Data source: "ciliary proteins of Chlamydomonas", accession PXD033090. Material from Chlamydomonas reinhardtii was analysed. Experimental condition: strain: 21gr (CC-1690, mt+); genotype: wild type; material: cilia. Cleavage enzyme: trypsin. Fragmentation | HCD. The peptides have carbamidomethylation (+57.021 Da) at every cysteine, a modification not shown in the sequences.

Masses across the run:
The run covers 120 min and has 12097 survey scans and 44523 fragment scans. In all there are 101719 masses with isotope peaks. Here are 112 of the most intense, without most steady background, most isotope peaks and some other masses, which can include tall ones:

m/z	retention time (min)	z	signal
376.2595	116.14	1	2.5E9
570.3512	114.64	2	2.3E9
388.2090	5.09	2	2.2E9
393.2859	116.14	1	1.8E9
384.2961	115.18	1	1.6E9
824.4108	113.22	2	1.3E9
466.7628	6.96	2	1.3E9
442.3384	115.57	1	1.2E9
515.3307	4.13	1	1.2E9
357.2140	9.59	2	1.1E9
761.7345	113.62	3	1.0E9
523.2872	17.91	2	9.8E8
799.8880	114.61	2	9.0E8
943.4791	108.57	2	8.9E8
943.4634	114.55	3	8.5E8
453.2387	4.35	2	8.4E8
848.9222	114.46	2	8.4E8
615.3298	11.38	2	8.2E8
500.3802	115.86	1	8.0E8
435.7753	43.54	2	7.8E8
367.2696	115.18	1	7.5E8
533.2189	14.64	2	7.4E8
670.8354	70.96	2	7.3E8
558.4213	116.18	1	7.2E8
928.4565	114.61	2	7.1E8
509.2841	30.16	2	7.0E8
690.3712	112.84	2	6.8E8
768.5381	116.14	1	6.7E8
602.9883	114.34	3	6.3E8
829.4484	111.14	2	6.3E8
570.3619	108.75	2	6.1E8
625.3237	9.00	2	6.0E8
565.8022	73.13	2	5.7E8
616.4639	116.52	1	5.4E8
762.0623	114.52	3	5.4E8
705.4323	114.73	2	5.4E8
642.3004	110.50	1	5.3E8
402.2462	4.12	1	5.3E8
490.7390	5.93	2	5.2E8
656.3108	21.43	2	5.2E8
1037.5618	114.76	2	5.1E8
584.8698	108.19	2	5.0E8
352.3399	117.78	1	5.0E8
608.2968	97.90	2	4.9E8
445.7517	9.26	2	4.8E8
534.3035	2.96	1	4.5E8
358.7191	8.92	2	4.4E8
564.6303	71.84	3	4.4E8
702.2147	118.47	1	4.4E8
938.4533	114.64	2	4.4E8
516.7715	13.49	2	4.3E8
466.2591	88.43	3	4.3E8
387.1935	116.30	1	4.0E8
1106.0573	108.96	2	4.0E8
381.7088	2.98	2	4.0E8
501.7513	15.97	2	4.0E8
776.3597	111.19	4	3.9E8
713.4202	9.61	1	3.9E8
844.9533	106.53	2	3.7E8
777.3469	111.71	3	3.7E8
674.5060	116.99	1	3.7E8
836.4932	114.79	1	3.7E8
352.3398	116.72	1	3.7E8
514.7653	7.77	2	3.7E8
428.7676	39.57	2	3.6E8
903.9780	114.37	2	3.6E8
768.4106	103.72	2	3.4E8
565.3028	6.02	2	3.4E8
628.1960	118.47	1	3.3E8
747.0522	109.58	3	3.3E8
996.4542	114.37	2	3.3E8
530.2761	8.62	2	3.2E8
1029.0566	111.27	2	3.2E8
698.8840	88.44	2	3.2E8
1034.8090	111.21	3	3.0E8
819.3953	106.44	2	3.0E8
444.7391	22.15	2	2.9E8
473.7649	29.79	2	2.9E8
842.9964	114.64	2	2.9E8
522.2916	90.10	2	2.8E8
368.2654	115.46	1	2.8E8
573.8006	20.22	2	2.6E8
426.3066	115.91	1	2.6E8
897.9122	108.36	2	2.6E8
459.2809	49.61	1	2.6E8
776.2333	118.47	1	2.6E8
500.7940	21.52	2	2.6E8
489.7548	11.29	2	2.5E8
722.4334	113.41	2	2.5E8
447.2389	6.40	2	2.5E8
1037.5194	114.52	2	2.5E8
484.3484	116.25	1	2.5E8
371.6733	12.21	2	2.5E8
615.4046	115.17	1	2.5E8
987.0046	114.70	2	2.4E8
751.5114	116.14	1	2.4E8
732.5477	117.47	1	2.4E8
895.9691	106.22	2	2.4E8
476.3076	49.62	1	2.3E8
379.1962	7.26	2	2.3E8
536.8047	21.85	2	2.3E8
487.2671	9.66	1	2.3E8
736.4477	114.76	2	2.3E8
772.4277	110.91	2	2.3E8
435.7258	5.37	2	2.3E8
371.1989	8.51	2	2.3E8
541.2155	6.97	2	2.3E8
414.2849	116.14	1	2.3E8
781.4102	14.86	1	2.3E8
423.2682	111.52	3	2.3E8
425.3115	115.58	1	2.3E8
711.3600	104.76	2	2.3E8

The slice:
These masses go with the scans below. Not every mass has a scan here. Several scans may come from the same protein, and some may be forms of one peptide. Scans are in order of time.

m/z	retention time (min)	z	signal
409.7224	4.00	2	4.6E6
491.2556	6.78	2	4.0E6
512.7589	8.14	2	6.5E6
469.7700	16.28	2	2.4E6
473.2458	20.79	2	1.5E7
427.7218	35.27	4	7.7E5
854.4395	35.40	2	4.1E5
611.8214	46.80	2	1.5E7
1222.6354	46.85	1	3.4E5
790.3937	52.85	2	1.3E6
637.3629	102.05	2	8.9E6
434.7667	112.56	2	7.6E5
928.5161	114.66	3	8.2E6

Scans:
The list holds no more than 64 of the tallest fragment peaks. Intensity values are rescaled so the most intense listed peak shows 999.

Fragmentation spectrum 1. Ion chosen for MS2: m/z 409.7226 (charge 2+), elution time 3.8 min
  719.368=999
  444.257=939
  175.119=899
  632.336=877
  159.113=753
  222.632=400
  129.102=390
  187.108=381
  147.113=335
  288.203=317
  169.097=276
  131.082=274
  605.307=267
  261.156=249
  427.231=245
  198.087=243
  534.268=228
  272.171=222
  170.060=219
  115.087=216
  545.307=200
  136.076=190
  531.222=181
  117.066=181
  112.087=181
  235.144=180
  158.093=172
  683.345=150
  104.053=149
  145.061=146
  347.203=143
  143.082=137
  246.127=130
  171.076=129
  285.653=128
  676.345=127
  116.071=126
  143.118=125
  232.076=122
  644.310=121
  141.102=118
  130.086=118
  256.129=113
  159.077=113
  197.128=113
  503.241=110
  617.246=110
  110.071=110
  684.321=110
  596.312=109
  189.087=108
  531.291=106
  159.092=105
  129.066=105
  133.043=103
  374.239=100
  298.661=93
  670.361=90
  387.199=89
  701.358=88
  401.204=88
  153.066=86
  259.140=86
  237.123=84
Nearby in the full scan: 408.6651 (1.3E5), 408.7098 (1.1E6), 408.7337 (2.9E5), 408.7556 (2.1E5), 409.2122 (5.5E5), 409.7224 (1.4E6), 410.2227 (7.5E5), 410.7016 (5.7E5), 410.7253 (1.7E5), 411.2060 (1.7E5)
Peptide matches:
1) VSSTPATR	secure, 99%
Source protein: 28 kDa inner dynein arm light chain, axonemal (IDA4, Q39604)
Fragment annotation:
  719.368=999 "y7"
  444.257=939 "y4"
  175.119=899 "y1"
  632.336=877 "y6"
  159.113=753 "a2"
  222.632=400 "y4^2"
  129.102=390 "unknown"
  187.108=381 "b2"
  147.113=335 "unknown"
  288.203=317 "unknown"
  169.097=276 "b2-18"
  131.082=274 "unknown"
  605.307=267 "unknown"
  261.156=249 "unknown"
  427.231=245 "y4-17"
  198.087=243 "unknown"
  534.268=228 "unknown"
  272.171=222 "unknown"
  170.060=219 "unknown"
  115.087=216 "unknown"
  545.307=200 "y5"
  136.076=190 "unknown"
  531.222=181 "unknown"
  117.066=181 "unknown"
  112.087=181 "imm. R-17"
  235.144=180 "unknown"
  158.093=172 "y1-17"
  683.345=150 "unknown"
  104.053=149 "unknown"
  145.061=146 "unknown"
  347.203=143 "y3"
  143.082=137 "unknown"
  246.127=130 "unknown"
  171.076=129 "internal ST-18"
  285.653=128 "unknown"
  676.345=127 "unknown"
  116.071=126 "unknown"
  143.118=125 "unknown"
  232.076=122 "unknown"
  644.310=121 "unknown"
  141.102=118 "unknown"
  130.086=118 "unknown"
  256.129=113 "b3-18"
  159.077=113 "unknown"
  197.128=113 "unknown"
  503.241=110 "unknown"
  617.246=110 "unknown"
  110.071=110 "unknown"
  684.321=110 "unknown"
  596.312=109 "unknown"
  189.087=108 "internal ST"
  531.291=106 "unknown"
  159.092=105 "unknown"
  129.066=105 "unknown"
  133.043=103 "unknown"
  374.239=100 "unknown"
  298.661=93 "unknown"
  670.361=90 "unknown"
  387.199=89 "unknown"
  701.358=88 "y7-18"
  401.204=88 "unknown"
  153.066=86 "unknown"
  259.140=86 "y2-17"
  237.123=84 "unknown"

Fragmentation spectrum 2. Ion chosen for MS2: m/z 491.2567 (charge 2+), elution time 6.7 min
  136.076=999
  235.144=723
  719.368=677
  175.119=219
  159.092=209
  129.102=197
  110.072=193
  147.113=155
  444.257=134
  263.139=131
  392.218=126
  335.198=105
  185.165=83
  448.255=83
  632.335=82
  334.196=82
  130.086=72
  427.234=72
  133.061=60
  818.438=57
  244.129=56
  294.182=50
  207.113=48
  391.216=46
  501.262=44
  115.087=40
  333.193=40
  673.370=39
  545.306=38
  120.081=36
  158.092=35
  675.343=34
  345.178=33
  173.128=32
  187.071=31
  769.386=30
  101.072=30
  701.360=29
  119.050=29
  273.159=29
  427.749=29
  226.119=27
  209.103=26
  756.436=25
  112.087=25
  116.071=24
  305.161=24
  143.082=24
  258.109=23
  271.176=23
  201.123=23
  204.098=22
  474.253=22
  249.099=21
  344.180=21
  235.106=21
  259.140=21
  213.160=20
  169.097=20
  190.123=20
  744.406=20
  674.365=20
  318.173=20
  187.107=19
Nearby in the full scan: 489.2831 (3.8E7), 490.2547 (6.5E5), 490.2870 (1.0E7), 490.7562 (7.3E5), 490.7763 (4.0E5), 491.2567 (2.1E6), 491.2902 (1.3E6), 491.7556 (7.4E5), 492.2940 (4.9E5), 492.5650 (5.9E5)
Compared with scan 1, this peptide measures about 163.07 Da heavier. Shared peaks include that scan's y1, y4, y5, y6 and y7.
Peptide matches:
1) YVSSTPATR	secure, 99%
Source protein: 28 kDa inner dynein arm light chain, axonemal (IDA4, Q39604)
Fragment annotation:
  136.076=999 "imm. Y"
  235.144=723 "a2"
  719.368=677 "y7"
  175.119=219 "y1"
  159.092=209 "unknown"
  129.102=197 "unknown"
  110.072=193 "unknown"
  147.113=155 "unknown"
  444.257=134 "y4"
  263.139=131 "b2"
  392.218=126 "unknown"
  335.198=105 "unknown"
  185.165=83 "unknown"
  448.255=83 "unknown"
  632.335=82 "y6"
  334.196=82 "unknown"
  130.086=72 "unknown"
  427.234=72 "y4-17"
  133.061=60 "unknown"
  818.438=57 "y8"
  244.129=56 "unknown"
  294.182=50 "unknown"
  207.113=48 "unknown"
  391.216=46 "unknown"
  501.262=44 "unknown"
  115.087=40 "unknown"
  333.193=40 "unknown"
  673.370=39 "unknown"
  545.306=38 "y5"
  120.081=36 "unknown"
  158.092=35 "y1-17"
  675.343=34 "unknown"
  345.178=33 "unknown"
  173.128=32 "unknown"
  187.071=31 "unknown"
  769.386=30 "unknown"
  101.072=30 "unknown"
  701.360=29 "y7-18"
  119.050=29 "unknown"
  273.159=29 "y5^2"
  427.749=29 "unknown"
  226.119=27 "unknown"
  209.103=26 "unknown"
  756.436=25 "unknown"
  112.087=25 "imm. R-17"
  116.071=24 "unknown"
  305.161=24 "unknown"
  143.082=24 "unknown"
  258.109=23 "unknown"
  271.176=23 "unknown"
  201.123=23 "unknown"
  204.098=22 "unknown"
  474.253=22 "unknown"
  249.099=21 "unknown"
  344.180=21 "unknown"
  235.106=21 "unknown"
  259.140=21 "y2-17"
  213.160=20 "unknown"
  169.097=20 "internal PA"
  190.123=20 "unknown"
  744.406=20 "unknown"
  674.365=20 "unknown"
  318.173=20 "unknown"
  187.107=19 "internal VS"

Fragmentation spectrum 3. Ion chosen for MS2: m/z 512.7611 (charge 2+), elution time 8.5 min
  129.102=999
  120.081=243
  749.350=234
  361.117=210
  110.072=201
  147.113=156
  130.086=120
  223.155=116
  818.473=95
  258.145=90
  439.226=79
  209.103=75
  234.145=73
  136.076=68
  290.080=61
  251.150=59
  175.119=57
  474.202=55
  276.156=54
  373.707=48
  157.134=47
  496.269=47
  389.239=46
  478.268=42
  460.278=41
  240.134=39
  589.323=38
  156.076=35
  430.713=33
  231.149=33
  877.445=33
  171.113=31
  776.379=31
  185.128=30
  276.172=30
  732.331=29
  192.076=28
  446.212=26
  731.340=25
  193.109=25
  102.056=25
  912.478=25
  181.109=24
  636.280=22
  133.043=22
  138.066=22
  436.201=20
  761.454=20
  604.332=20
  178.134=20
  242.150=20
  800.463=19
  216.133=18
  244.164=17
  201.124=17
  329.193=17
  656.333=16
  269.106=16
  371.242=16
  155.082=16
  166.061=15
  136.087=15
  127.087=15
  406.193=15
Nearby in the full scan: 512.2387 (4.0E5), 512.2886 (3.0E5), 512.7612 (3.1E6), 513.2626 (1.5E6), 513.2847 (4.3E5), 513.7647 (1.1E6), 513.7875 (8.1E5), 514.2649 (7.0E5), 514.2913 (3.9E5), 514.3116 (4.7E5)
Peptide matches:
1) FKCEAIEK	secure, 99%
Source protein: 28 kDa inner dynein arm light chain, axonemal (IDA4, Q39604)
Fragment annotation:
  129.102=999 "y1-18"
  120.081=243 "imm. F"
  749.350=234 "unknown"
  361.117=210 "internal CEA"
  110.072=201 "unknown"
  147.113=156 "y1"
  130.086=120 "y1-17"
  223.155=116 "unknown"
  818.473=95 "unknown"
  258.145=90 "y2-18"
  439.226=79 "y7^2"
  209.103=75 "unknown"
  234.145=73 "unknown"
  136.076=68 "unknown"
  290.080=61 "unknown"
  251.150=59 "unknown"
  175.119=57 "unknown"
  474.202=55 "internal CEAI"
  276.156=54 "y2"
  373.707=48 "unknown"
  157.134=47 "unknown"
  496.269=47 "unknown"
  389.239=46 "y3"
  478.268=42 "unknown"
  460.278=41 "y4"
  240.134=39 "unknown"
  589.323=38 "y5"
  156.076=35 "unknown"
  430.713=33 "y7-17^2"
  231.149=33 "unknown"
  877.445=33 "y7"
  171.113=31 "unknown"
  776.379=31 "unknown"
  185.128=30 "unknown"
  276.172=30 "b2"
  732.331=29 "b6-17"
  192.076=28 "unknown"
  446.212=26 "unknown"
  731.340=25 "y6-18"
  193.109=25 "unknown"
  102.056=25 "imm. E"
  912.478=25 "unknown"
  181.109=24 "unknown"
  636.280=22 "b5"
  133.043=22 "imm. C(cam)"
  138.066=22 "unknown"
  436.201=20 "b3"
  761.454=20 "unknown"
  604.332=20 "unknown"
  178.134=20 "unknown"
  242.150=20 "unknown"
  800.463=19 "unknown"
  216.133=18 "unknown"
  244.164=17 "unknown"
  201.124=17 "unknown"
  329.193=17 "unknown"
  656.333=16 "unknown"
  269.106=16 "unknown"
  371.242=16 "unknown"
  155.082=16 "unknown"
  166.061=15 "unknown"
  136.087=15 "unknown"
  127.087=15 "unknown"
  406.193=15 "unknown"

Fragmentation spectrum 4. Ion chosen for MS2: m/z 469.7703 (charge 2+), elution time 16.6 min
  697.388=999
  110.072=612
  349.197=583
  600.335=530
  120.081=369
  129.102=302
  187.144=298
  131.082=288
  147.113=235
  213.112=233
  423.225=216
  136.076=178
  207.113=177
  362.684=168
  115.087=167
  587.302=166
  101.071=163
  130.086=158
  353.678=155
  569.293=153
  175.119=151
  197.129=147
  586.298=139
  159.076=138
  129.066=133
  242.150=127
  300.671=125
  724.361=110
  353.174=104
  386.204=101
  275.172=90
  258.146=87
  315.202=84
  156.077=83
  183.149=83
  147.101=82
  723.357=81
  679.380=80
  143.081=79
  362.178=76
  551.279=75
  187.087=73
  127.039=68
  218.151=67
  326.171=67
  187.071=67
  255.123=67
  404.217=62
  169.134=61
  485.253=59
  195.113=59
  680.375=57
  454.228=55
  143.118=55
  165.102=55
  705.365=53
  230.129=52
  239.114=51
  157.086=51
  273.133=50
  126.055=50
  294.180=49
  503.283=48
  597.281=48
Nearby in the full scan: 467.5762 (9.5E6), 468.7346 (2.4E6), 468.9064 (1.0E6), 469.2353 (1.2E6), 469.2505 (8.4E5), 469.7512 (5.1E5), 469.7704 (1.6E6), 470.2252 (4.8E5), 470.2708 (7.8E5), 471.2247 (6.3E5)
Peptide matches:
1) GALPPVEQK	secure, 99%
Source protein: 28 kDa inner dynein arm light chain, axonemal (IDA4, Q39604)
Fragment annotation:
  697.388=999 "y6"
  110.072=612 "unknown"
  349.197=583 "y6^2"
  600.335=530 "y5"
  120.081=369 "unknown"
  129.102=302 "y1-18"
  187.144=298 "unknown"
  131.082=288 "unknown"
  147.113=235 "y1"
  213.112=233 "unknown"
  423.225=216 "internal PPVE"
  136.076=178 "unknown"
  207.113=177 "unknown"
  362.684=168 "unknown"
  115.087=167 "unknown"
  587.302=166 "unknown"
  101.071=163 "a2"
  130.086=158 "y1-17"
  353.678=155 "unknown"
  569.293=153 "unknown"
  175.119=151 "unknown"
  197.129=147 "unknown"
  586.298=139 "unknown"
  159.076=138 "unknown"
  129.066=133 "b2"
  242.150=127 "b3"
  300.671=125 "y5^2"
  724.361=110 "unknown"
  353.174=104 "unknown"
  386.204=101 "y3-18"
  275.172=90 "y2"
  258.146=87 "y2-17"
  315.202=84 "unknown"
  156.077=83 "unknown"
  183.149=83 "unknown"
  147.101=82 "unknown"
  723.357=81 "unknown"
  679.380=80 "y6-18"
  143.081=79 "unknown"
  362.178=76 "unknown"
  551.279=75 "internal PPVEQ"
  187.087=73 "unknown"
  127.039=68 "unknown"
  218.151=67 "unknown"
  326.171=67 "internal PVE"
  187.071=67 "unknown"
  255.123=67 "unknown"
  404.217=62 "y3"
  169.134=61 "unknown"
  485.253=59 "unknown"
  195.113=59 "unknown"
  680.375=57 "unknown"
  454.228=55 "internal PVEQ"
  143.118=55 "unknown"
  165.102=55 "unknown"
  705.365=53 "unknown"
  230.129=52 "unknown"
  239.114=51 "unknown"
  157.086=51 "unknown"
  273.133=50 "unknown"
  126.055=50 "unknown"
  294.180=49 "internal PPV"
  503.283=48 "y4"
  597.281=48 "unknown"

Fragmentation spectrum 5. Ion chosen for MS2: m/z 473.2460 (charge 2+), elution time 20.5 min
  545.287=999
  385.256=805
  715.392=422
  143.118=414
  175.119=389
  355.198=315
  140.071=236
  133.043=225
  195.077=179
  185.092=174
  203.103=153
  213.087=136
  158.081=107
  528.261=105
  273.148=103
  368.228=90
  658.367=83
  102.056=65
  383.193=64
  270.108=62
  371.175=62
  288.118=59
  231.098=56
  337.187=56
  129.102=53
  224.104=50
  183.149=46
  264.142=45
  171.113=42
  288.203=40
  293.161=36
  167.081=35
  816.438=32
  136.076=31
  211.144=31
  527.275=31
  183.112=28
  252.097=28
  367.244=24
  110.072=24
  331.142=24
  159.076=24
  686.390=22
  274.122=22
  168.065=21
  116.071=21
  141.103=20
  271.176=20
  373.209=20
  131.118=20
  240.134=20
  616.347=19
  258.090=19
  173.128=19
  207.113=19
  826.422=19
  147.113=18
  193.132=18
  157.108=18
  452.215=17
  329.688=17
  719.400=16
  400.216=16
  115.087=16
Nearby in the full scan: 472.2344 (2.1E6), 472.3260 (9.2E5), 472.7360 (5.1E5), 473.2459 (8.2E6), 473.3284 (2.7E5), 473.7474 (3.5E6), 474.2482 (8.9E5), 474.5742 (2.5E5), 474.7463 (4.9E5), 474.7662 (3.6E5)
Peptide matches:
1) ETGICPIR	secure, 99%
Source protein: 28 kDa inner dynein arm light chain, axonemal (IDA4, Q39604)
Fragment annotation:
  545.287=999 "y4"
  385.256=805 "y3"
  715.392=422 "y6"
  143.118=414 "internal GI-28"
  175.119=389 "y1"
  355.198=315 "unknown"
  140.071=236 "unknown"
  133.043=225 "imm. C(cam)"
  195.077=179 "unknown"
  185.092=174 "unknown"
  203.103=153 "a2"
  213.087=136 "b2-18"
  158.081=107 "unknown"
  528.261=105 "y4-17"
  273.148=103 "y4^2"
  368.228=90 "y3-17"
  658.367=83 "y5"
  102.056=65 "a1"
  383.193=64 "b4-18"
  270.108=62 "b3-18"
  371.175=62 "internal ICP"
  288.118=59 "b3"
  231.098=56 "b2"
  337.187=56 "unknown"
  129.102=53 "unknown"
  224.104=50 "unknown"
  183.149=46 "internal PI-28"
  264.142=45 "unknown"
  171.113=42 "internal GI"
  288.203=40 "y2"
  293.161=36 "unknown"
  167.081=35 "unknown"
  816.438=32 "y7"
  136.076=31 "unknown"
  211.144=31 "internal PI"
  527.275=31 "y4-18"
  183.112=28 "unknown"
  252.097=28 "unknown"
  367.244=24 "y3-18"
  110.072=24 "unknown"
  331.142=24 "internal GIC"
  159.076=24 "internal TG"
  686.390=22 "unknown"
  274.122=22 "internal IC"
  168.065=21 "unknown"
  116.071=21 "unknown"
  141.103=20 "unknown"
  271.176=20 "y2-17"
  373.209=20 "unknown"
  131.118=20 "unknown"
  240.134=20 "unknown"
  616.347=19 "unknown"
  258.090=19 "internal CP"
  173.128=19 "unknown"
  207.113=19 "unknown"
  826.422=19 "unknown"
  147.113=18 "unknown"
  193.132=18 "unknown"
  157.108=18 "y1-18"
  452.215=17 "unknown"
  329.688=17 "y5^2"
  719.400=16 "unknown"
  400.216=16 "unknown"
  115.087=16 "unknown"

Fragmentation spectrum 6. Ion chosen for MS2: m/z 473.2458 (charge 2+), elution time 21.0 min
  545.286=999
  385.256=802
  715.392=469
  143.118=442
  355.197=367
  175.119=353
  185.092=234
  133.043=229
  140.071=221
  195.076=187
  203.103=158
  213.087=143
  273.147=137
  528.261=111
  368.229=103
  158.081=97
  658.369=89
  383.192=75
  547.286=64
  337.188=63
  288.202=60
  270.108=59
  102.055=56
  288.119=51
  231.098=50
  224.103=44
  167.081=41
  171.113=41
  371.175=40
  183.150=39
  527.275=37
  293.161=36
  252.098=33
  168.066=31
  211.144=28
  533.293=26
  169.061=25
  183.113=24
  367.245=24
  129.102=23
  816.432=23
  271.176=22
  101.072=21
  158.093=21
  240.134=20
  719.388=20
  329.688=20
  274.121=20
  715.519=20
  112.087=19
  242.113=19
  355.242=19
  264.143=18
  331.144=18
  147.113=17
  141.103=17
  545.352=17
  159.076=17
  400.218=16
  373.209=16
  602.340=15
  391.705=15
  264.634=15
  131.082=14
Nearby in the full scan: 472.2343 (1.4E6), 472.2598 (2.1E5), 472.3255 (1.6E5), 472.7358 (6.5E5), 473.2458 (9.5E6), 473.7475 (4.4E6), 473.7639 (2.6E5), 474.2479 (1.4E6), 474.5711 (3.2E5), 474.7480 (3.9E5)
The same precursor as scan 5. Recurring here: that scan's y2, y3, y4, y4^2, y5, y5^2, y6 and y7.
Peptide matches:
1) ETGICPIR	secure, 99%
Source protein: 28 kDa inner dynein arm light chain, axonemal (IDA4, Q39604)
Fragment annotation:
  545.286=999 "y4"
  385.256=802 "y3"
  715.392=469 "y6"
  143.118=442 "internal GI-28"
  355.197=367 "unknown"
  175.119=353 "y1"
  185.092=234 "unknown"
  133.043=229 "imm. C(cam)"
  140.071=221 "unknown"
  195.076=187 "unknown"
  203.103=158 "a2"
  213.087=143 "b2-18"
  273.147=137 "y4^2"
  528.261=111 "y4-17"
  368.229=103 "y3-17"
  158.081=97 "unknown"
  658.369=89 "y5"
  383.192=75 "b4-18"
  547.286=64 "unknown"
  337.188=63 "unknown"
  288.202=60 "y2"
  270.108=59 "b3-18"
  102.055=56 "a1"
  288.119=51 "b3"
  231.098=50 "b2"
  224.103=44 "unknown"
  167.081=41 "unknown"
  171.113=41 "internal GI"
  371.175=40 "internal ICP"
  183.150=39 "internal PI-28"
  527.275=37 "y4-18"
  293.161=36 "unknown"
  252.098=33 "unknown"
  168.066=31 "unknown"
  211.144=28 "internal PI"
  533.293=26 "unknown"
  169.061=25 "unknown"
  183.113=24 "unknown"
  367.245=24 "y3-18"
  129.102=23 "unknown"
  816.432=23 "y7"
  271.176=22 "y2-17"
  101.072=21 "unknown"
  158.093=21 "y1-17"
  240.134=20 "unknown"
  719.388=20 "unknown"
  329.688=20 "y5^2"
  274.121=20 "internal IC"
  715.519=20 "unknown"
  112.087=19 "imm. R-17"
  242.113=19 "unknown"
  355.242=19 "unknown"
  264.143=18 "unknown"
  331.144=18 "internal GIC"
  147.113=17 "unknown"
  141.103=17 "unknown"
  545.352=17 "unknown"
  159.076=17 "internal TG"
  400.218=16 "unknown"
  373.209=16 "unknown"
  602.340=15 "unknown"
  391.705=15 "unknown"
  264.634=15 "y4-17^2"
  131.082=14 "internal TG-28"

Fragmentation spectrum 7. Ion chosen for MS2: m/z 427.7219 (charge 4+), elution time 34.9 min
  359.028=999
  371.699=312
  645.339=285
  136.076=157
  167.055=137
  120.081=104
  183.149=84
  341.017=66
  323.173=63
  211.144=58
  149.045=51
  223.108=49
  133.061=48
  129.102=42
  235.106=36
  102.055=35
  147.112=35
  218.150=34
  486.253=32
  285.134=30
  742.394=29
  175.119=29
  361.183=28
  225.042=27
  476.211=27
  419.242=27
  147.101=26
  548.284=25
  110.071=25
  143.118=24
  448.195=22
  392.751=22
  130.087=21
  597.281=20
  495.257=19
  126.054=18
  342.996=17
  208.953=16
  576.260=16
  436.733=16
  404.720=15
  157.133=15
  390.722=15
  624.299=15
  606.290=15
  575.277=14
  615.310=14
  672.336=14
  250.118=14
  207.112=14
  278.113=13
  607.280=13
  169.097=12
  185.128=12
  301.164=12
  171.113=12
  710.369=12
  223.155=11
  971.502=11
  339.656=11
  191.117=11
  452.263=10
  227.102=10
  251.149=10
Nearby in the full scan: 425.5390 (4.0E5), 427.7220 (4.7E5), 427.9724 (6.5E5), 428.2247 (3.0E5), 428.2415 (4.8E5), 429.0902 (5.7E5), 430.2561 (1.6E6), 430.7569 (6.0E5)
Peptide matches:
1) KHKDEVAYLENYAK	probable, 90%
Source protein: 28 kDa inner dynein arm light chain, axonemal (IDA4, Q39604)
Fragment annotation:
  359.028=999 "unknown"
  371.699=312 "unknown"
  645.339=285 "unknown"
  136.076=157 "imm. Y"
  167.055=137 "unknown"
  120.081=104 "unknown"
  183.149=84 "unknown"
  341.017=66 "unknown"
  323.173=63 "unknown"
  211.144=58 "unknown"
  149.045=51 "unknown"
  223.108=49 "unknown"
  133.061=48 "unknown"
  129.102=42 "y1-18"
  235.106=36 "unknown"
  102.055=35 "imm. E"
  147.112=35 "y1"
  218.150=34 "y2"
  486.253=32 "b8^2"
  285.134=30 "unknown"
  742.394=29 "unknown"
  175.119=29 "unknown"
  361.183=28 "unknown"
  225.042=27 "unknown"
  476.211=27 "unknown"
  419.242=27 "unknown"
  147.101=26 "unknown"
  548.284=25 "unknown"
  110.071=25 "imm. H"
  143.118=24 "unknown"
  448.195=22 "unknown"
  392.751=22 "unknown"
  130.087=21 "y1-17"
  597.281=20 "unknown"
  495.257=19 "y4"
  126.054=18 "unknown"
  342.996=17 "unknown"
  208.953=16 "unknown"
  576.260=16 "unknown"
  436.733=16 "unknown"
  404.720=15 "b7^2"
  157.133=15 "unknown"
  390.722=15 "unknown"
  624.299=15 "y5"
  606.290=15 "y5-18"
  575.277=14 "unknown"
  615.310=14 "unknown"
  672.336=14 "unknown"
  250.118=14 "unknown"
  207.112=14 "unknown"
  278.113=13 "unknown"
  607.280=13 "unknown"
  169.097=12 "unknown"
  185.128=12 "unknown"
  301.164=12 "unknown"
  171.113=12 "unknown"
  710.369=12 "unknown"
  223.155=11 "unknown"
  971.502=11 "b8"
  339.656=11 "unknown"
  191.117=11 "unknown"
  452.263=10 "unknown"
  227.102=10 "unknown"
  251.149=10 "unknown"

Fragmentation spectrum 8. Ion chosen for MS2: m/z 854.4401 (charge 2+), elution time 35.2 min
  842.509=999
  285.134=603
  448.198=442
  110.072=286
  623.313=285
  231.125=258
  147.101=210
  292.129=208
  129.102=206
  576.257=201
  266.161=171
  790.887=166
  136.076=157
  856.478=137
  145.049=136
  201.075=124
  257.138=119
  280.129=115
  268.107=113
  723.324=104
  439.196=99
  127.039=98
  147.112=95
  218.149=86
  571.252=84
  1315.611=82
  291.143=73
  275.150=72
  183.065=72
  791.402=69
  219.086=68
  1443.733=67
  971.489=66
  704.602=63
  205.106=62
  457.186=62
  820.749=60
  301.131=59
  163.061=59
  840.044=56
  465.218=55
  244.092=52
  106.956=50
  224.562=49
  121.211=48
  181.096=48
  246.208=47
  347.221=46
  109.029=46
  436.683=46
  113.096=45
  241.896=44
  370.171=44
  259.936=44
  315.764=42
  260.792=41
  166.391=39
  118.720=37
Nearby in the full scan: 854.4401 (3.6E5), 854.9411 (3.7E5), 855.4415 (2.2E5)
The same neutral mass as scan 7, in a different charge state and at about the same time. The peaks in common include scan 7's b8, y1 and y2.
Peptide matches:
1) KHKDEVAYLENYAK	probable, 90%
Source protein: 28 kDa inner dynein arm light chain, axonemal (IDA4, Q39604)
Fragment annotation:
  842.509=999 "unknown"
  285.134=603 "unknown"
  448.198=442 "unknown"
  110.072=286 "imm. H"
  623.313=285 "unknown"
  231.125=258 "unknown"
  147.101=210 "unknown"
  292.129=208 "unknown"
  129.102=206 "y1-18"
  576.257=201 "unknown"
  266.161=171 "b2"
  790.887=166 "unknown"
  136.076=157 "imm. Y"
  856.478=137 "unknown"
  145.049=136 "unknown"
  201.075=124 "unknown"
  257.138=119 "unknown"
  280.129=115 "unknown"
  268.107=113 "unknown"
  723.324=104 "unknown"
  439.196=99 "unknown"
  127.039=98 "unknown"
  147.112=95 "y1"
  218.149=86 "y2"
  571.252=84 "unknown"
  1315.611=82 "unknown"
  291.143=73 "unknown"
  275.150=72 "unknown"
  183.065=72 "unknown"
  791.402=69 "b7-17"
  219.086=68 "unknown"
  1443.733=67 "unknown"
  971.489=66 "b8"
  704.602=63 "unknown"
  205.106=62 "unknown"
  457.186=62 "unknown"
  820.749=60 "unknown"
  301.131=59 "unknown"
  163.061=59 "unknown"
  840.044=56 "unknown"
  465.218=55 "unknown"
  244.092=52 "unknown"
  106.956=50 "unknown"
  224.562=49 "unknown"
  121.211=48 "unknown"
  181.096=48 "unknown"
  246.208=47 "unknown"
  347.221=46 "unknown"
  109.029=46 "unknown"
  436.683=46 "unknown"
  113.096=45 "unknown"
  241.896=44 "unknown"
  370.171=44 "unknown"
  259.936=44 "unknown"
  315.764=42 "unknown"
  260.792=41 "unknown"
  166.391=39 "unknown"
  118.720=37 "unknown"

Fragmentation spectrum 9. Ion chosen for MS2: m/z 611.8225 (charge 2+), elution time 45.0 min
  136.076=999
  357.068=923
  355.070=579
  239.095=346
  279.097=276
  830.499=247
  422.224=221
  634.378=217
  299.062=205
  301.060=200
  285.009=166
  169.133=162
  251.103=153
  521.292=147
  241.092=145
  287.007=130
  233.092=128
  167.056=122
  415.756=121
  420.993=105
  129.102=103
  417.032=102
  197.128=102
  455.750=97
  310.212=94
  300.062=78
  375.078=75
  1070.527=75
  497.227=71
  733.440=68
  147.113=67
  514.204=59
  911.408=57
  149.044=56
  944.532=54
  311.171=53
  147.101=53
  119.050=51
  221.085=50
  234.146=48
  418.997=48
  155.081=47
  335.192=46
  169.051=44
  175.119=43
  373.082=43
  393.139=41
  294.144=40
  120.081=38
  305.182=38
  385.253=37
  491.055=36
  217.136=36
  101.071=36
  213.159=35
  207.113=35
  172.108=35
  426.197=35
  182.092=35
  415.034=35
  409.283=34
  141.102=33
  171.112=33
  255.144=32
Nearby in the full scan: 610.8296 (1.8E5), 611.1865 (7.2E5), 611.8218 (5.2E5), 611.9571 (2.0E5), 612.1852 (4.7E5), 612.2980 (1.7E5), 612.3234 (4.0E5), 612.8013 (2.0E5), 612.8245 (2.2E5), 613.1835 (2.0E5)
Peptide matches:
1) YDNPVLVSTSK	secure, 99%
Source protein: 28 kDa inner dynein arm light chain, axonemal (IDA4, Q39604)
Fragment annotation:
  136.076=999 "imm. Y"
  357.068=923 "unknown"
  355.070=579 "unknown"
  239.095=346 "unknown"
  279.097=276 "b2"
  830.499=247 "y8"
  422.224=221 "y4"
  634.378=217 "y6"
  299.062=205 "unknown"
  301.060=200 "unknown"
  285.009=166 "unknown"
  169.133=162 "unknown"
  251.103=153 "a2"
  521.292=147 "y5"
  241.092=145 "unknown"
  287.007=130 "unknown"
  233.092=128 "unknown"
  167.056=122 "unknown"
  415.756=121 "y8^2"
  420.993=105 "unknown"
  129.102=103 "y1-18"
  417.032=102 "unknown"
  197.128=102 "unknown"
  455.750=97 "unknown"
  310.212=94 "internal PVL"
  300.062=78 "unknown"
  375.078=75 "unknown"
  1070.527=75 "unknown"
  497.227=71 "unknown"
  733.440=68 "y7"
  147.113=67 "y1"
  514.204=59 "unknown"
  911.408=57 "unknown"
  149.044=56 "unknown"
  944.532=54 "y9"
  311.171=53 "internal NPV"
  147.101=53 "unknown"
  119.050=51 "unknown"
  221.085=50 "unknown"
  234.146=48 "y2"
  418.997=48 "unknown"
  155.081=47 "unknown"
  335.192=46 "y3"
  169.051=44 "unknown"
  175.119=43 "unknown"
  373.082=43 "unknown"
  393.139=41 "b3"
  294.144=40 "unknown"
  120.081=38 "unknown"
  305.182=38 "unknown"
  385.253=37 "unknown"
  491.055=36 "unknown"
  217.136=36 "unknown"
  101.071=36 "unknown"
  213.159=35 "unknown"
  207.113=35 "unknown"
  172.108=35 "unknown"
  426.197=35 "internal DNPV"
  182.092=35 "unknown"
  415.034=35 "unknown"
  409.283=34 "internal PVLV"
  141.102=33 "unknown"
  171.112=33 "unknown"
  255.144=32 "unknown"

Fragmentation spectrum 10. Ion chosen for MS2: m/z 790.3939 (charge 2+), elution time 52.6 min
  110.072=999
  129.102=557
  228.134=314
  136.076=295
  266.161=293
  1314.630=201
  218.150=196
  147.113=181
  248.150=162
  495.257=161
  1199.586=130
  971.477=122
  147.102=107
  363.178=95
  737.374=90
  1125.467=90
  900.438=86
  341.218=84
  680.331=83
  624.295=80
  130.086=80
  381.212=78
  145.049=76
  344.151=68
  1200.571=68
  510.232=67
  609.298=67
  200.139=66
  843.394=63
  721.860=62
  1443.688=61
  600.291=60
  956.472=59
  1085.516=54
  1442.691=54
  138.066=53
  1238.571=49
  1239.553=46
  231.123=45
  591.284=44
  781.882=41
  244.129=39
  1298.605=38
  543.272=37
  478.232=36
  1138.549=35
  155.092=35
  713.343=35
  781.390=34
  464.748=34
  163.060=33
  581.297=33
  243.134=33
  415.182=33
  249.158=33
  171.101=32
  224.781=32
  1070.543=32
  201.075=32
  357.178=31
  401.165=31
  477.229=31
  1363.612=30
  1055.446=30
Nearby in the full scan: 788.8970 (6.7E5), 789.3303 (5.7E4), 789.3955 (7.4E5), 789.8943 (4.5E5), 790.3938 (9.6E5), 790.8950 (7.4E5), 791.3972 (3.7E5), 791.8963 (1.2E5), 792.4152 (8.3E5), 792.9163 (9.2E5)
Against scan 7, this peptide measures about 128.09 Da lighter. Shared peaks include scan 7's y1, y2, y4 and y5.
Peptide matches:
1) HKDEVAYLENYAK	secure, 99%
Source protein: 28 kDa inner dynein arm light chain, axonemal (IDA4, Q39604)
Fragment annotation:
  110.072=999 "imm. H"
  129.102=557 "y1-18"
  228.134=314 "unknown"
  136.076=295 "imm. Y"
  266.161=293 "b2"
  1314.630=201 "y11"
  218.150=196 "y2"
  147.113=181 "y1"
  248.150=162 "b2-18"
  495.257=161 "y4"
  1199.586=130 "b10"
  971.477=122 "y8"
  147.102=107 "unknown"
  363.178=95 "b3-18"
  737.374=90 "y6"
  1125.467=90 "unknown"
  900.438=86 "y7"
  341.218=84 "unknown"
  680.331=83 "b6"
  624.295=80 "y5"
  130.086=80 "y1-17"
  381.212=78 "y3"
  145.049=76 "unknown"
  344.151=68 "unknown"
  1200.571=68 "unknown"
  510.232=67 "b4"
  609.298=67 "b5"
  200.139=66 "y2-18"
  843.394=63 "b7"
  721.860=62 "y12^2"
  1443.688=61 "y12 iso1"
  600.291=60 "b10^2"
  956.472=59 "b8"
  1085.516=54 "b9"
  1442.691=54 "y12"
  138.066=53 "unknown"
  1238.571=49 "unknown"
  1239.553=46 "unknown"
  231.123=45 "unknown"
  591.284=44 "b5-18"
  781.882=41 "precursor-17^2"
  244.129=39 "internal KD"
  1298.605=38 "unknown"
  543.272=37 "b9^2"
  478.232=36 "y4-17"
  1138.549=35 "unknown"
  155.092=35 "unknown"
  713.343=35 "y12-17^2"
  781.390=34 "precursor-18^2"
  464.748=34 "unknown"
  163.060=33 "unknown"
  581.297=33 "unknown"
  243.134=33 "internal LE"
  415.182=33 "internal DEVA"
  249.158=33 "unknown"
  171.101=32 "unknown"
  224.781=32 "unknown"
  1070.543=32 "y9"
  201.075=32 "unknown"
  357.178=31 "internal LEN"
  401.165=31 "unknown"
  477.229=31 "unknown"
  1363.612=30 "unknown"
  1055.446=30 "unknown"

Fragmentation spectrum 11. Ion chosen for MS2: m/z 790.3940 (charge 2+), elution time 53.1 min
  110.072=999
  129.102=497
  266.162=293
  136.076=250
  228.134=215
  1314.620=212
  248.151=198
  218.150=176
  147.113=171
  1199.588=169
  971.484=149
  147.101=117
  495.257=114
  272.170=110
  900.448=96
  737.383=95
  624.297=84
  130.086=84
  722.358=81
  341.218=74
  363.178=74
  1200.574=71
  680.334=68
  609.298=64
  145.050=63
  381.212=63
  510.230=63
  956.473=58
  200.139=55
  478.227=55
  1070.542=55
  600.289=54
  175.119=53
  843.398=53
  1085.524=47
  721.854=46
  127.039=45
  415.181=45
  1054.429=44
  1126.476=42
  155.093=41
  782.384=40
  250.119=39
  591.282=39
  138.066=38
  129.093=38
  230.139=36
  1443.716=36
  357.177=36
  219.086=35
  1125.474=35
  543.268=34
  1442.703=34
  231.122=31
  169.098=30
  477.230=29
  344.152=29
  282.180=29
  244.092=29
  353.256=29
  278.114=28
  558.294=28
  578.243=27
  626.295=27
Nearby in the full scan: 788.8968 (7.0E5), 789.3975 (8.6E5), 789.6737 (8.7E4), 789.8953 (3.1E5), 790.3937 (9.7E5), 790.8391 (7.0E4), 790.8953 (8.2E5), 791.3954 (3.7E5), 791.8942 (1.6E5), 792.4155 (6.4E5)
Same precursor as scan 10. Recurring here: that scan's y5, y6, y7, y8, y9, y11, y12 and y12^2.
Peptide matches:
1) HKDEVAYLENYAK	secure, 99%
Source protein: 28 kDa inner dynein arm light chain, axonemal (IDA4, Q39604)
Fragment annotation:
  110.072=999 "imm. H"
  129.102=497 "y1-18"
  266.162=293 "b2"
  136.076=250 "imm. Y"
  228.134=215 "unknown"
  1314.620=212 "y11"
  248.151=198 "b2-18"
  218.150=176 "y2"
  147.113=171 "y1"
  1199.588=169 "unknown"
  971.484=149 "y8"
  147.101=117 "unknown"
  495.257=114 "y4"
  272.170=110 "unknown"
  900.448=96 "y7"
  737.383=95 "y6"
  624.297=84 "y5"
  130.086=84 "y1-17"
  722.358=81 "unknown"
  341.218=74 "unknown"
  363.178=74 "b3-18"
  1200.574=71 "unknown"
  680.334=68 "b6"
  609.298=64 "b5"
  145.050=63 "unknown"
  381.212=63 "y3"
  510.230=63 "b4"
  956.473=58 "b8"
  200.139=55 "y2-18"
  478.227=55 "y4-17"
  1070.542=55 "y9"
  600.289=54 "b10^2"
  175.119=53 "unknown"
  843.398=53 "b7"
  1085.524=47 "b9"
  721.854=46 "y12^2"
  127.039=45 "unknown"
  415.181=45 "internal DEVA"
  1054.429=44 "unknown"
  1126.476=42 "unknown"
  155.093=41 "unknown"
  782.384=40 "unknown"
  250.119=39 "internal NY-28"
  591.282=39 "b5-18"
  138.066=38 "unknown"
  129.093=38 "unknown"
  230.139=36 "unknown"
  1443.716=36 "y12 iso1"
  357.177=36 "internal LEN"
  219.086=35 "unknown"
  1125.474=35 "unknown"
  543.268=34 "b9^2"
  1442.703=34 "y12"
  231.122=31 "unknown"
  169.098=30 "unknown"
  477.230=29 "internal AYLE"
  344.152=29 "unknown"
  282.180=29 "unknown"
  244.092=29 "internal EN"
  353.256=29 "unknown"
  278.114=28 "internal NY"
  558.294=28 "unknown"
  578.243=27 "unknown"
  626.295=27 "unknown"

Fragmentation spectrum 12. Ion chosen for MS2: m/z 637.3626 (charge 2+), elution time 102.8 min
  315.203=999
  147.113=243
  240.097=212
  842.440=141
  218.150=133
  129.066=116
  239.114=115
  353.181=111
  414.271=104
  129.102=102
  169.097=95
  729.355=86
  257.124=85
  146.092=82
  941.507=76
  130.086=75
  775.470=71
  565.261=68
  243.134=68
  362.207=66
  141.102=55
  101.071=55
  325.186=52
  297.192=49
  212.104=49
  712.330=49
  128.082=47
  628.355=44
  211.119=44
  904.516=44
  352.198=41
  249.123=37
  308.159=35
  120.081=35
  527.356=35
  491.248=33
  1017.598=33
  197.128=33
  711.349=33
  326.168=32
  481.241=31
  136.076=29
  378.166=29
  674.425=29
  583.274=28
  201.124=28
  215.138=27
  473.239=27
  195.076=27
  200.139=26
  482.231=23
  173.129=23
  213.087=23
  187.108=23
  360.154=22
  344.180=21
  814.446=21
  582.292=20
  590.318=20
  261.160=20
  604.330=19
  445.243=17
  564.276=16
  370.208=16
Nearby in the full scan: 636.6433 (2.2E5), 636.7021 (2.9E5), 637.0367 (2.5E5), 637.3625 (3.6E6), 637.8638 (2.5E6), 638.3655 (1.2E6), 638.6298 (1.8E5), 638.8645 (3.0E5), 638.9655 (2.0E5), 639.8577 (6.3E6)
Peptide matches:
1) QQLETFLVPAK	secure, 99%
Source protein: 28 kDa inner dynein arm light chain, axonemal (IDA4, Q39604)
Fragment annotation:
  315.203=999 "y3"
  147.113=243 "y1"
  240.097=212 "b2-17"
  842.440=141 "b7-18"
  218.150=133 "y2"
  129.066=116 "unknown"
  239.114=115 "b2-18"
  353.181=111 "b3-17"
  414.271=104 "y4"
  129.102=102 "y1-18"
  169.097=95 "internal PA"
  729.355=86 "b6-18"
  257.124=85 "b2"
  146.092=82 "unknown"
  941.507=76 "b8-18"
  130.086=75 "y1-17"
  775.470=71 "y7"
  565.261=68 "unknown"
  243.134=68 "internal LE"
  362.207=66 "internal TFL"
  141.102=55 "internal PA-28"
  101.071=55 "a1"
  325.186=52 "unknown"
  297.192=49 "y3-18"
  212.104=49 "unknown"
  712.330=49 "unknown"
  128.082=47 "unknown"
  628.355=44 "precursor-18^2"
  211.119=44 "unknown"
  904.516=44 "y8"
  352.198=41 "b3-18"
  249.123=37 "internal TF"
  308.159=35 "unknown"
  120.081=35 "imm. F"
  527.356=35 "y5"
  491.248=33 "internal LETF"
  1017.598=33 "y9"
  197.128=33 "internal VP"
  711.349=33 "unknown"
  326.168=32 "internal LET-18"
  481.241=31 "b4-18"
  136.076=29 "unknown"
  378.166=29 "internal ETF"
  674.425=29 "y6"
  583.274=28 "b5-17"
  201.124=28 "y2-17"
  215.138=27 "internal LE-28"
  473.239=27 "unknown"
  195.076=27 "unknown"
  200.139=26 "y2-18"
  482.231=23 "unknown"
  173.129=23 "unknown"
  213.087=23 "unknown"
  187.108=23 "unknown"
  360.154=22 "internal ETF-18"
  344.180=21 "internal LET"
  814.446=21 "unknown"
  582.292=20 "b5-18"
  590.318=20 "unknown"
  261.160=20 "internal FL"
  604.330=19 "unknown"
  445.243=17 "unknown"
  564.276=16 "unknown"
  370.208=16 "b3"

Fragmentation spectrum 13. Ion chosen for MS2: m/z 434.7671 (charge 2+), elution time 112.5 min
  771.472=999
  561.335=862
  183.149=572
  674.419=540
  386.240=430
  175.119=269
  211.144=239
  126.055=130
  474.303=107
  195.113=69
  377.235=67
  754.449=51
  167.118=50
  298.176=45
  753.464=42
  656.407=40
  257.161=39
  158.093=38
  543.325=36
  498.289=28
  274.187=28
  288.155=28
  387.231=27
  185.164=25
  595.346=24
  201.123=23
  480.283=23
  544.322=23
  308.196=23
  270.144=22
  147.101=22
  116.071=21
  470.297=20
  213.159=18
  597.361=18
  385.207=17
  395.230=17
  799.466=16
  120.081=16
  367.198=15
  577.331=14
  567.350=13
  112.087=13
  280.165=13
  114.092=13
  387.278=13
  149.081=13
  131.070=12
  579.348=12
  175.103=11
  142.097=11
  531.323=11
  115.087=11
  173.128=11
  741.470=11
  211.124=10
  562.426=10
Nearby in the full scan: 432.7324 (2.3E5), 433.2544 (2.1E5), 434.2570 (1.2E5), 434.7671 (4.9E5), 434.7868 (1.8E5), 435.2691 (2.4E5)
Peptide matches:
1) PPLSSLVR	secure, 99%
Source protein: 28 kDa inner dynein arm light chain, axonemal (IDA4, Q39604)
Fragment annotation:
  771.472=999 "y7"
  561.335=862 "y5"
  183.149=572 "internal PL-28"
  674.419=540 "y6"
  386.240=430 "y7^2"
  175.119=269 "y1"
  211.144=239 "internal PL"
  126.055=130 "unknown"
  474.303=107 "y4"
  195.113=69 "b2"
  377.235=67 "y7-18^2"
  754.449=51 "y7-17"
  167.118=50 "a2"
  298.176=45 "internal PLS"
  753.464=42 "y7-18"
  656.407=40 "y6-18"
  257.161=39 "y2-17"
  158.093=38 "y1-17"
  543.325=36 "y5-18"
  498.289=28 "internal PLSSL"
  274.187=28 "y2"
  288.155=28 "internal LSS"
  387.231=27 "unknown"
  185.164=25 "internal LV-28"
  595.346=24 "b6"
  201.123=23 "internal LS"
  480.283=23 "unknown"
  544.322=23 "unknown"
  308.196=23 "b3"
  270.144=22 "internal LSS-18"
  147.101=22 "unknown"
  116.071=21 "unknown"
  470.297=20 "unknown"
  213.159=18 "internal LV"
  597.361=18 "internal PLSSLV"
  385.207=17 "internal PLSS"
  395.230=17 "b4"
  799.466=16 "unknown"
  120.081=16 "unknown"
  367.198=15 "unknown"
  577.331=14 "b6-18"
  567.350=13 "a6"
  112.087=13 "imm. R-17"
  280.165=13 "internal PLS-18"
  114.092=13 "unknown"
  387.278=13 "unknown"
  149.081=13 "unknown"
  131.070=12 "unknown"
  579.348=12 "unknown"
  175.103=11 "unknown"
  142.097=11 "unknown"
  531.323=11 "unknown"
  115.087=11 "unknown"
  173.128=11 "internal LS-28"
  741.470=11 "unknown"
  211.124=10 "unknown"
  562.426=10 "unknown"

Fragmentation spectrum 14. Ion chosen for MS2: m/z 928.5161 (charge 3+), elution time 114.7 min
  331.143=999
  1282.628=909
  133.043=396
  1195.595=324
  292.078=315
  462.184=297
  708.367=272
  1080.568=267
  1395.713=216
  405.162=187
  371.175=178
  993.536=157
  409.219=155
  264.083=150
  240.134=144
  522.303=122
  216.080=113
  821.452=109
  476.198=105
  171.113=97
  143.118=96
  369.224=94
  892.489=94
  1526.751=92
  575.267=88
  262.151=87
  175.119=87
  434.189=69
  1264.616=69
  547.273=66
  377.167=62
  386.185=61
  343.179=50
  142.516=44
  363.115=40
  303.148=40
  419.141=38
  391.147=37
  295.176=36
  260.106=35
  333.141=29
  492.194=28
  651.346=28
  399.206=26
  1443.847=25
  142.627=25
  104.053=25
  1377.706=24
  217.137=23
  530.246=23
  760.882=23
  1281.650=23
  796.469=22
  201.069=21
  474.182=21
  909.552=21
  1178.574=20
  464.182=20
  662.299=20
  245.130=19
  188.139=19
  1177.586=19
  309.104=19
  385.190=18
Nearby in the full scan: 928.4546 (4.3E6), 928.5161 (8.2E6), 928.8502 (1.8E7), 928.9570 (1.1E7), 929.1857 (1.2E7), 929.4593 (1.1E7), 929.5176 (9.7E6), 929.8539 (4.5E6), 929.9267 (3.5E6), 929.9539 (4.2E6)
Peptide matches:
1) GALPPVEQKPGLTQTEDILNSILPPR	uncertain, 60%
Source protein: 28 kDa inner dynein arm light chain, axonemal (IDA4, Q39604), if the peptide is right
Fragment annotation:
  331.143=999 "unknown"
  1282.628=909 "unknown"
  133.043=396 "unknown"
  1195.595=324 "unknown"
  292.078=315 "unknown"
  462.184=297 "unknown"
  708.367=272 "unknown"
  1080.568=267 "unknown"
  1395.713=216 "unknown"
  405.162=187 "unknown"
  371.175=178 "unknown"
  993.536=157 "unknown"
  409.219=155 "unknown"
  264.083=150 "unknown"
  240.134=144 "unknown"
  522.303=122 "unknown"
  216.080=113 "unknown"
  821.452=109 "unknown"
  476.198=105 "unknown"
  171.113=97 "unknown"
  143.118=96 "unknown"
  369.224=94 "y3"
  892.489=94 "unknown"
  1526.751=92 "unknown"
  575.267=88 "unknown"
  262.151=87 "unknown"
  175.119=87 "y1"
  434.189=69 "unknown"
  1264.616=69 "unknown"
  547.273=66 "unknown"
  377.167=62 "unknown"
  386.185=61 "unknown"
  343.179=50 "unknown"
  142.516=44 "unknown"
  363.115=40 "unknown"
  303.148=40 "unknown"
  419.141=38 "unknown"
  391.147=37 "unknown"
  295.176=36 "unknown"
  260.106=35 "unknown"
  333.141=29 "unknown"
  492.194=28 "unknown"
  651.346=28 "unknown"
  399.206=26 "unknown"
  1443.847=25 "unknown"
  142.627=25 "unknown"
  104.053=25 "unknown"
  1377.706=24 "unknown"
  217.137=23 "unknown"
  530.246=23 "unknown"
  760.882=23 "unknown"
  1281.650=23 "unknown"
  796.469=22 "y7"
  201.069=21 "unknown"
  474.182=21 "unknown"
  909.552=21 "y8"
  1178.574=20 "unknown"
  464.182=20 "unknown"
  662.299=20 "unknown"
  245.130=19 "unknown"
  188.139=19 "unknown"
  1177.586=19 "unknown"
  309.104=19 "unknown"
  385.190=18 "unknown"
Apparently also in the isolation window: AVCMISNSTAIGEIFSR, 2+, precursor 928.46. Ions: b2 171.113, y2 262.151, b3 331.143, y3 409.219, b4 462.184, y4 522.303, b5 575.267, y5 651.346, b6 662.299, y6 708.367, y7 821.452, y8 892.489, y9 993.536, y10 1080.568, y12 1281.650

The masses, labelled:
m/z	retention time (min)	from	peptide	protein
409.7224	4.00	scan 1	VSSTPATR	IDA4
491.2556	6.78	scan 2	YVSSTPATR	IDA4
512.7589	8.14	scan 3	FKCEAIEK	IDA4
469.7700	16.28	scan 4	GALPPVEQK	IDA4
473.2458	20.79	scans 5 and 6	ETGICPIR	IDA4
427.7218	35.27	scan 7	KHKDEVAYLENYAK	IDA4
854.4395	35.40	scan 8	KHKDEVAYLENYAK	IDA4
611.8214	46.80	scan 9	YDNPVLVSTSK	IDA4
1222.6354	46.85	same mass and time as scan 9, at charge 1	YDNPVLVSTSK	IDA4
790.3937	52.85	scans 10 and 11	HKDEVAYLENYAK	IDA4
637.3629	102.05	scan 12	QQLETFLVPAK	IDA4
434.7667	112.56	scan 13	PPLSSLVR	IDA4
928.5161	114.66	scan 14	GALPPVEQKPGLTQTEDILNSILPPR (uncertain)	IDA4, if the peptide is right

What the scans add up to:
- Scans 1, 2, 3, 4, 5, 6, 7, 8, 9, 10, 11, 12 and 13: 10 peptides of 28 kDa inner dynein arm light chain, axonemal (IDA4, Q39604). These scans cover residues 3-21, 35-43, 72-80, 101-108, 196-203, 215-228 and 232-242 of its 253 residues. Scan 14 may belong here too.